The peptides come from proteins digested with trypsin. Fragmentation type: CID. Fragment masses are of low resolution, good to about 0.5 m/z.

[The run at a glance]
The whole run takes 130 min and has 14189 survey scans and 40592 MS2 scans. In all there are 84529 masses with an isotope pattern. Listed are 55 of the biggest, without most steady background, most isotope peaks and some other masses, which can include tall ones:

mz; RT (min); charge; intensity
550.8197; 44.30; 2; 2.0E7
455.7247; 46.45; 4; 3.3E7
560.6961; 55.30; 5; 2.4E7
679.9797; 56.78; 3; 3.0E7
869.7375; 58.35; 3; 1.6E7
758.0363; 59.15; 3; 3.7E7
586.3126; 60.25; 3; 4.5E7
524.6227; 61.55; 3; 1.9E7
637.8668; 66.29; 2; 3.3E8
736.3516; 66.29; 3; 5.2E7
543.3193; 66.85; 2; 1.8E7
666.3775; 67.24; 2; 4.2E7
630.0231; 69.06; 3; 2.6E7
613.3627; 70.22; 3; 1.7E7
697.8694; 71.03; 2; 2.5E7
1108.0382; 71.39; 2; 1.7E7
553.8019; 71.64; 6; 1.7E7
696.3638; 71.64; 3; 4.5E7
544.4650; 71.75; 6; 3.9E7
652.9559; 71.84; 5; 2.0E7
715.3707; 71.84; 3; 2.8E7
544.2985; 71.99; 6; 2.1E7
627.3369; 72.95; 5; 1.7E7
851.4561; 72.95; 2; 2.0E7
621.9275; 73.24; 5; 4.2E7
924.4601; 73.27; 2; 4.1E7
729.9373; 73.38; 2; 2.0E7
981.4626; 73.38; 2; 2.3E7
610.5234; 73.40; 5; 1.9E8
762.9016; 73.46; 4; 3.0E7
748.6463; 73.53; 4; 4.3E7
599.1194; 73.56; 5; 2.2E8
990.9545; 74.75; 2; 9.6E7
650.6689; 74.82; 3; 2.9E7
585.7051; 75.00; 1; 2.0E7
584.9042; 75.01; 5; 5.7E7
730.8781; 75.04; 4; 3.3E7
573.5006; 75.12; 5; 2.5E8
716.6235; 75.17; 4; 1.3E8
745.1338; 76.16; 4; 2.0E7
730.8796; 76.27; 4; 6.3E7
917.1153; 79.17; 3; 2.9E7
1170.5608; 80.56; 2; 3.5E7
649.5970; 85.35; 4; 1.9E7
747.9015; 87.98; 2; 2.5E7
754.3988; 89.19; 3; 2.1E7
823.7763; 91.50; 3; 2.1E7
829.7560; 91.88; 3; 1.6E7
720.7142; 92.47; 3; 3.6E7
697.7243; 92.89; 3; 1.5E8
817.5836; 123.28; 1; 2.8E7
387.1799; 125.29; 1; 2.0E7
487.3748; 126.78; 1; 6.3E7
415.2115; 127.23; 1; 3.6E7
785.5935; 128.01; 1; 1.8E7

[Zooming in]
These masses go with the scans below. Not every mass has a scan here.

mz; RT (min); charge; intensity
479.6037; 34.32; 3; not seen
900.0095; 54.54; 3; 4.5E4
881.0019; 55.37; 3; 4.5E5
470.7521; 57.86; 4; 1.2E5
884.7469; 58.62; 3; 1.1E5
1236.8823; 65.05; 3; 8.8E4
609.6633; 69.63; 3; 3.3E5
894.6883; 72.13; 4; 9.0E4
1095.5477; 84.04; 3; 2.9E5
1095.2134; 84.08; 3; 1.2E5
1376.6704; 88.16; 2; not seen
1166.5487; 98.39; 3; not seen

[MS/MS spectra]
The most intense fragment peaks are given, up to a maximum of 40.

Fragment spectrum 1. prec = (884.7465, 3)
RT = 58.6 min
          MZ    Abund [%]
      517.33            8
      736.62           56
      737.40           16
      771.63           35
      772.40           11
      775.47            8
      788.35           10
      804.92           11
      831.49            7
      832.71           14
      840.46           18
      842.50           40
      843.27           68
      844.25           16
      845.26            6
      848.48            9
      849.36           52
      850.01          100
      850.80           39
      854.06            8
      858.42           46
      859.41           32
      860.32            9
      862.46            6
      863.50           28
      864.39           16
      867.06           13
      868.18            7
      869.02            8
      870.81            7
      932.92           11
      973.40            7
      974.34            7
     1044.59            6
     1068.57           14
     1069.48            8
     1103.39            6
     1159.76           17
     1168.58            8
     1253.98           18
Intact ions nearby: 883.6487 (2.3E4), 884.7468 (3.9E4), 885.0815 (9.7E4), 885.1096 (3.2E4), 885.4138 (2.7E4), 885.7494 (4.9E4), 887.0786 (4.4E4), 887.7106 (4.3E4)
Ion assignments:
842.50: y23^3
840.46: b14^2
1159.76: b21-H2O^2
1068.57: b19^2
932.92: b16^2
804.92: b13^2
788.35: y8
517.33: y5
1168.58: b21^2
775.47: y15^2
869.02: b15^2
973.40: y10
831.49: b14-H2O^2
1044.59: y11
Candidate: (cam)-AHEPTYFTVDC(cam)TEAGQGDVSIGIK - 30%; alternatively AH(cam)EPTYFTVDC(cam)TEAGQGDVSIGIK - 5%; alternatively something else - 65%

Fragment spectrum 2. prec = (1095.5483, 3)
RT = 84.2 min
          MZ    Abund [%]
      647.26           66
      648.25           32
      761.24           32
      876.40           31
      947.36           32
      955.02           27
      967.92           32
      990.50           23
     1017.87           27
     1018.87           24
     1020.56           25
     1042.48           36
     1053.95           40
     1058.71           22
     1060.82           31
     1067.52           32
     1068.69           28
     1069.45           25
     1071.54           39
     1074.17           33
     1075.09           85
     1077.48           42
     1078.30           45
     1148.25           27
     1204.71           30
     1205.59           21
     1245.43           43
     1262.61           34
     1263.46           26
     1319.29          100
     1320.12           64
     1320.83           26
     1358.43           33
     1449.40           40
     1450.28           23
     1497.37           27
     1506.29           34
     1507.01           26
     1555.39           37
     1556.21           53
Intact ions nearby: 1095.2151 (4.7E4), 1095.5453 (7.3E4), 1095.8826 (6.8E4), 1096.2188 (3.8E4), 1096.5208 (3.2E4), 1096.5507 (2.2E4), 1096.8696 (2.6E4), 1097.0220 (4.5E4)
Ion assignments:
1319.29: b24^2
647.26: y5
1245.43: y10
1449.40: b26^2
1555.39: b28^2
648.25: y5 13C
761.24: y6
876.40: y7
1204.71: b22^2
1148.25: b21^2
990.50: y26^3
Candidate: NEANDPALKDELLAEANVMQQLDNPYIVR picked at isotope +1 - 35%; alternatively NEAN(deam)DPALKDELLAEANVMQQLDNPYIVR - 15%; alternatively N(deam)EANDPALKDELLAEANVMQQLDNPYIVR - 15%; alternatively NEANDPALKDELLAEAN(deam)VMQQLDNPYIVR - 15%; alternatively something else - 20%

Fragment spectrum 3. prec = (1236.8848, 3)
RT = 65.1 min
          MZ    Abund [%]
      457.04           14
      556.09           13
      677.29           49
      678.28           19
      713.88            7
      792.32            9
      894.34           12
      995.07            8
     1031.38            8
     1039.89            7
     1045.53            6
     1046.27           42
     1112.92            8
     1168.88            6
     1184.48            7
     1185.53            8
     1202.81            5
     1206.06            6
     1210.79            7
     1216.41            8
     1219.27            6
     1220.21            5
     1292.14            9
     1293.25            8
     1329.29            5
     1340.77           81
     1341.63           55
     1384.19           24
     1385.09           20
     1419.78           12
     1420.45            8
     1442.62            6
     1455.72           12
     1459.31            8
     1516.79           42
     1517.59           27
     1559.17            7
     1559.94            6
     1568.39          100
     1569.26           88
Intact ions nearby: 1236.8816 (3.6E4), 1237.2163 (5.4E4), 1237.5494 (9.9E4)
Ion assignments:
1568.39: y27^2
1340.77: y22^2
677.29: y5
1046.27: y27^3
1516.79: b27^2
1384.19: y23^2
678.28: y5 13C
457.04: b4-H2O
556.09: b5-H2O
1419.78: y24^2
894.34: y22^3
792.32: y6
1292.14: y21^2
1112.92: y29^3
1459.31: b26^2
995.07: y15^2
713.88: y11^2
1559.17: y27-H2O^2
Candidate: (ac)-SEDTVPEAASPPPSQGQHYFDRFSEDDPEYLR - 90%

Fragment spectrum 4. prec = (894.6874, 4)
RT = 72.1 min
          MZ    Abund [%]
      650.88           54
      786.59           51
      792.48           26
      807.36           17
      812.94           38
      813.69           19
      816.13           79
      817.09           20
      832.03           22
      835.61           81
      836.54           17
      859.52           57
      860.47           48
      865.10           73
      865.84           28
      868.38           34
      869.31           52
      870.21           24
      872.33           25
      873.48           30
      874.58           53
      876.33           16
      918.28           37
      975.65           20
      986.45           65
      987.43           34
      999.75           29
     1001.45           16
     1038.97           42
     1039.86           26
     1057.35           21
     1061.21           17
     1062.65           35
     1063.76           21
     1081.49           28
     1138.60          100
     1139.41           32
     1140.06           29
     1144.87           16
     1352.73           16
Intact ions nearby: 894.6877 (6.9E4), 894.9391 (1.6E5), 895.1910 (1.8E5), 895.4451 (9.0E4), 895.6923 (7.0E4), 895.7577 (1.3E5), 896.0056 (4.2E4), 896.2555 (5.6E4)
Ion assignments: nothing assigned
Candidate: unassigned

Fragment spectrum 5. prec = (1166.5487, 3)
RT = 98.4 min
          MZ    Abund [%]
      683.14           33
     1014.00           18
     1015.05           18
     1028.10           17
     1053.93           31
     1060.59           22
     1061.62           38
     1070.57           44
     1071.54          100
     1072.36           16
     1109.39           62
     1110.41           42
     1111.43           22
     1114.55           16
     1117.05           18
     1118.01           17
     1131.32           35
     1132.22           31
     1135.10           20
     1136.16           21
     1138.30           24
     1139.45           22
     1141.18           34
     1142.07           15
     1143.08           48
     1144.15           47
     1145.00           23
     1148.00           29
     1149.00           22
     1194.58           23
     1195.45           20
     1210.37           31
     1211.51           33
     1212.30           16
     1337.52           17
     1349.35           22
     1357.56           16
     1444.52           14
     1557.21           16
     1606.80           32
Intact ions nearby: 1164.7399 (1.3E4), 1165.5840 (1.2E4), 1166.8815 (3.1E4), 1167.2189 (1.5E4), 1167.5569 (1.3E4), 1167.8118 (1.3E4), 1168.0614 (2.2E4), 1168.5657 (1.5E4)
Ion assignments:
1109.39: y10
1070.57: b18^2
1110.41: y10 13C
1061.62: b18-H2O^2
683.14: y6
1210.37: y11
1194.58: b20^2
1136.16: y20^2
1135.10: b19-H2O^2
1014.00: b17^2
1337.52: y23^2
1357.56: y12
Candidate: LTYSQETC(cam)ENLQEMLGELFTPVETPEAPNR picked at isotope +1 - 60%; alternatively something else - 40%

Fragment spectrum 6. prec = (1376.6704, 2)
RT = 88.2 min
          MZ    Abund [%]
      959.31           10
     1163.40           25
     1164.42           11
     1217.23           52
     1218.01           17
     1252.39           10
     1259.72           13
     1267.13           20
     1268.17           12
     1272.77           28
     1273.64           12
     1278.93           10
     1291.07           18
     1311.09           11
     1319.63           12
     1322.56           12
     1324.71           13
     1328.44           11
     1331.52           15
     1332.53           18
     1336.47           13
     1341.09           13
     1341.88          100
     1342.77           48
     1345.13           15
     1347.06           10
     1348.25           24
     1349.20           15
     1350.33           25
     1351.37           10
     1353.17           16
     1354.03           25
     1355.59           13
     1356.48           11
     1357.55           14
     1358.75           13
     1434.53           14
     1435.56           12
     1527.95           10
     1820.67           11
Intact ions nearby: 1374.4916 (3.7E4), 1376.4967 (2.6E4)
Ion assignments:
1163.40: y11
1357.55: b14-H2O
1434.53: y14
1259.72: y12-NH3
1358.75: b14-H2O 13C
1435.56: y14 13C
1820.67: y18
1164.42: y11 13C
959.31: y9
Candidate: SADFVVEAIGDDVGTLGFSVE(cam)GPSQAK - 30%; alternatively something else - 70%

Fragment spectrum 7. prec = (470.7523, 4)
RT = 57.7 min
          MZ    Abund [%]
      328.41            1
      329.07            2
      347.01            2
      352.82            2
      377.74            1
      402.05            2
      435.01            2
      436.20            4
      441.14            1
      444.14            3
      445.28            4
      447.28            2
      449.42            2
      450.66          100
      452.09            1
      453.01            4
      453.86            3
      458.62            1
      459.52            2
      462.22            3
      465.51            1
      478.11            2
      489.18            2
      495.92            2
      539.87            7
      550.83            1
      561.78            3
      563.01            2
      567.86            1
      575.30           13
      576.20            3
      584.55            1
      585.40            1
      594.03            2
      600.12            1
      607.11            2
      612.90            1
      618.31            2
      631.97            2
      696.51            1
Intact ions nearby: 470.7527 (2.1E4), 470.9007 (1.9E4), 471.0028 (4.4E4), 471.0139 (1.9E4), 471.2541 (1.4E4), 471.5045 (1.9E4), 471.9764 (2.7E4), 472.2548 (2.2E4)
Ion assignments:
575.30: b10^2
618.31: y5
631.97: b11^2
Candidate: (cam)-HEGLERDLAALEDKVK - 25%; alternatively H(cam)EGLERDLAALEDKVK - 5%; alternatively something else - 70%

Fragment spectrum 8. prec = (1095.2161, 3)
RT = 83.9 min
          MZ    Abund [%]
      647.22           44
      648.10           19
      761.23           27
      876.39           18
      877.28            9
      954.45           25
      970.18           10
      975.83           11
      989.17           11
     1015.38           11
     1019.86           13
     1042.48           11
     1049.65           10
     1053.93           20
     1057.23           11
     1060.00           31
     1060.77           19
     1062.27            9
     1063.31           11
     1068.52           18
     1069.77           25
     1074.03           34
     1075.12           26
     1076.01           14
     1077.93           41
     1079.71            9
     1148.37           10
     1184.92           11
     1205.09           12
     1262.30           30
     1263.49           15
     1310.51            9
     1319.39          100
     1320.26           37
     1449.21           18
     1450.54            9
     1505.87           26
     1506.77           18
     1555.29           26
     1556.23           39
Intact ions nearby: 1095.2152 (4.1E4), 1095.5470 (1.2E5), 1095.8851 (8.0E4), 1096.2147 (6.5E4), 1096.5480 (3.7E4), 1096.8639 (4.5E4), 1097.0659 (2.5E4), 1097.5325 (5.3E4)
Ion assignments:
1319.39: b24^2
647.22: y5
1262.30: b23^2
761.23: y6
1505.87: b27^2
1555.29: b28^2
954.45: b18^2
648.10: y5 13C
1068.52: b10
876.39: y7
1449.21: b26^2
1019.86: b19^2
1205.09: b22^2
1057.23: y28^3
1148.37: b21^2
877.28: y7 13C
1310.51: b12
Candidate: NEANDPALKDELLAEANVMQQLDNPYIVR - 90%

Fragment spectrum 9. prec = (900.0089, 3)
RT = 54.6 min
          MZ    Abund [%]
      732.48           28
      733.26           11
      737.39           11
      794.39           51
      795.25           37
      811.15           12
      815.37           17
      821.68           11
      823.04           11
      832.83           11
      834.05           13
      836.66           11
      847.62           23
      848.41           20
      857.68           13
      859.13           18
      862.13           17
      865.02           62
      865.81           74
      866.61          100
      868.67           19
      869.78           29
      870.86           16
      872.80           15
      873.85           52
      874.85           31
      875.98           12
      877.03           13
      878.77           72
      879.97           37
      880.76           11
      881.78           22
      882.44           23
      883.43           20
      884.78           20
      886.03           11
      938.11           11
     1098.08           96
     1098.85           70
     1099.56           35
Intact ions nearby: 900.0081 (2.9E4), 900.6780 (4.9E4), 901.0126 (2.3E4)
Ion assignments:
1098.08: y17^2
737.39: y11^2
Candidate: DSDWPFC(cam)SDDDWNH(cam)KC(cam)PSGC(cam)R - 20%; alternatively DSDWPFC(cam)SDDD(cam)WNHKC(cam)PSGC(cam)R - 10%; alternatively something else - 70%

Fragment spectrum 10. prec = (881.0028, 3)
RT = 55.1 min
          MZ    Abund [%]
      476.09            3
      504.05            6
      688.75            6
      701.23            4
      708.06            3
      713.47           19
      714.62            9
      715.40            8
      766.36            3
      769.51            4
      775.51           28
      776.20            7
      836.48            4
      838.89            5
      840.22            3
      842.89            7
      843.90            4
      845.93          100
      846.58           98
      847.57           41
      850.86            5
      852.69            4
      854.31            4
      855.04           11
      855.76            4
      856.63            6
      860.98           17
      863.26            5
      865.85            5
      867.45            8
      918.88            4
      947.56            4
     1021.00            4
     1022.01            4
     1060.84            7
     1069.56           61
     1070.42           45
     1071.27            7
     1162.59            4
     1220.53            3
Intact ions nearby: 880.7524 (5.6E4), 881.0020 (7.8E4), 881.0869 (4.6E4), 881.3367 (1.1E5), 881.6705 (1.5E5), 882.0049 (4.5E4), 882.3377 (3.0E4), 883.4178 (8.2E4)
Ion assignments:
1069.56: y17^2
775.51: y18^3
713.47: y17^3
867.45: y14^2
504.05: b4
1021.00: y16^2
947.56: y15^2
1162.59: y18^2
766.36: y12^2
Candidate: DSDWPFC(cam)SDDDWNHKC(cam)PSGC(cam)R - 90%

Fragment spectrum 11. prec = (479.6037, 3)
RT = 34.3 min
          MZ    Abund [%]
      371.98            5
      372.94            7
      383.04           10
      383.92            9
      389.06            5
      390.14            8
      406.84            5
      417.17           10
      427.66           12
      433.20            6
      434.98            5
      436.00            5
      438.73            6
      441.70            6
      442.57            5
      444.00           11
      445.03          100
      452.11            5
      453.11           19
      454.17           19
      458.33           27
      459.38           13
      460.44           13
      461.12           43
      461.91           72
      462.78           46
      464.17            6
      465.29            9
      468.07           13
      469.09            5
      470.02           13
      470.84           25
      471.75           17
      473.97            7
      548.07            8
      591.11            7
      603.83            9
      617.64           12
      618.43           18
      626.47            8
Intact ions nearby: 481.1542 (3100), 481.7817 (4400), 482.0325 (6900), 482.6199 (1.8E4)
Ion assignments:
445.03: b7^2
461.12: y4
548.07: y5
390.14: y3
Candidate: (cam)-KAVIFC(cam)LSADKK - 45%; alternatively K(cam)AVIFC(cam)LSADKK - 10%; alternatively something else - 45%

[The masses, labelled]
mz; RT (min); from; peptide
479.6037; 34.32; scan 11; (cam)-KAVIFC(cam)LSADKK (only a guess)
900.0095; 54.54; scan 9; DSDWPFC(cam)SDDDWNH(cam)KC(cam)PSGC(cam)R (only a guess)
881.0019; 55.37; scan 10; DSDWPFC(cam)SDDDWNHKC(cam)PSGC(cam)R
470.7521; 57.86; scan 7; (cam)-HEGLERDLAALEDKVK (only a guess)
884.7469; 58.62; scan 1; (cam)-AHEPTYFTVDC(cam)TEAGQGDVSIGIK (only a guess)
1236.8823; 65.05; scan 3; (ac)-SEDTVPEAASPPPSQGQHYFDRFSEDDPEYLR
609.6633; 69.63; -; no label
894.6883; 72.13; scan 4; no label
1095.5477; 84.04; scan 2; NEANDPALKDELLAEANVMQQLDNPYIVR picked at isotope +1 (only a guess)
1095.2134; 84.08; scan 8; NEANDPALKDELLAEANVMQQLDNPYIVR
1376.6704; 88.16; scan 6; SADFVVEAIGDDVGTLGFSVE(cam)GPSQAK (only a guess)
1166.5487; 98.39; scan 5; LTYSQETC(cam)ENLQEMLGELFTPVETPEAPNR picked at isotope +1 (uncertain)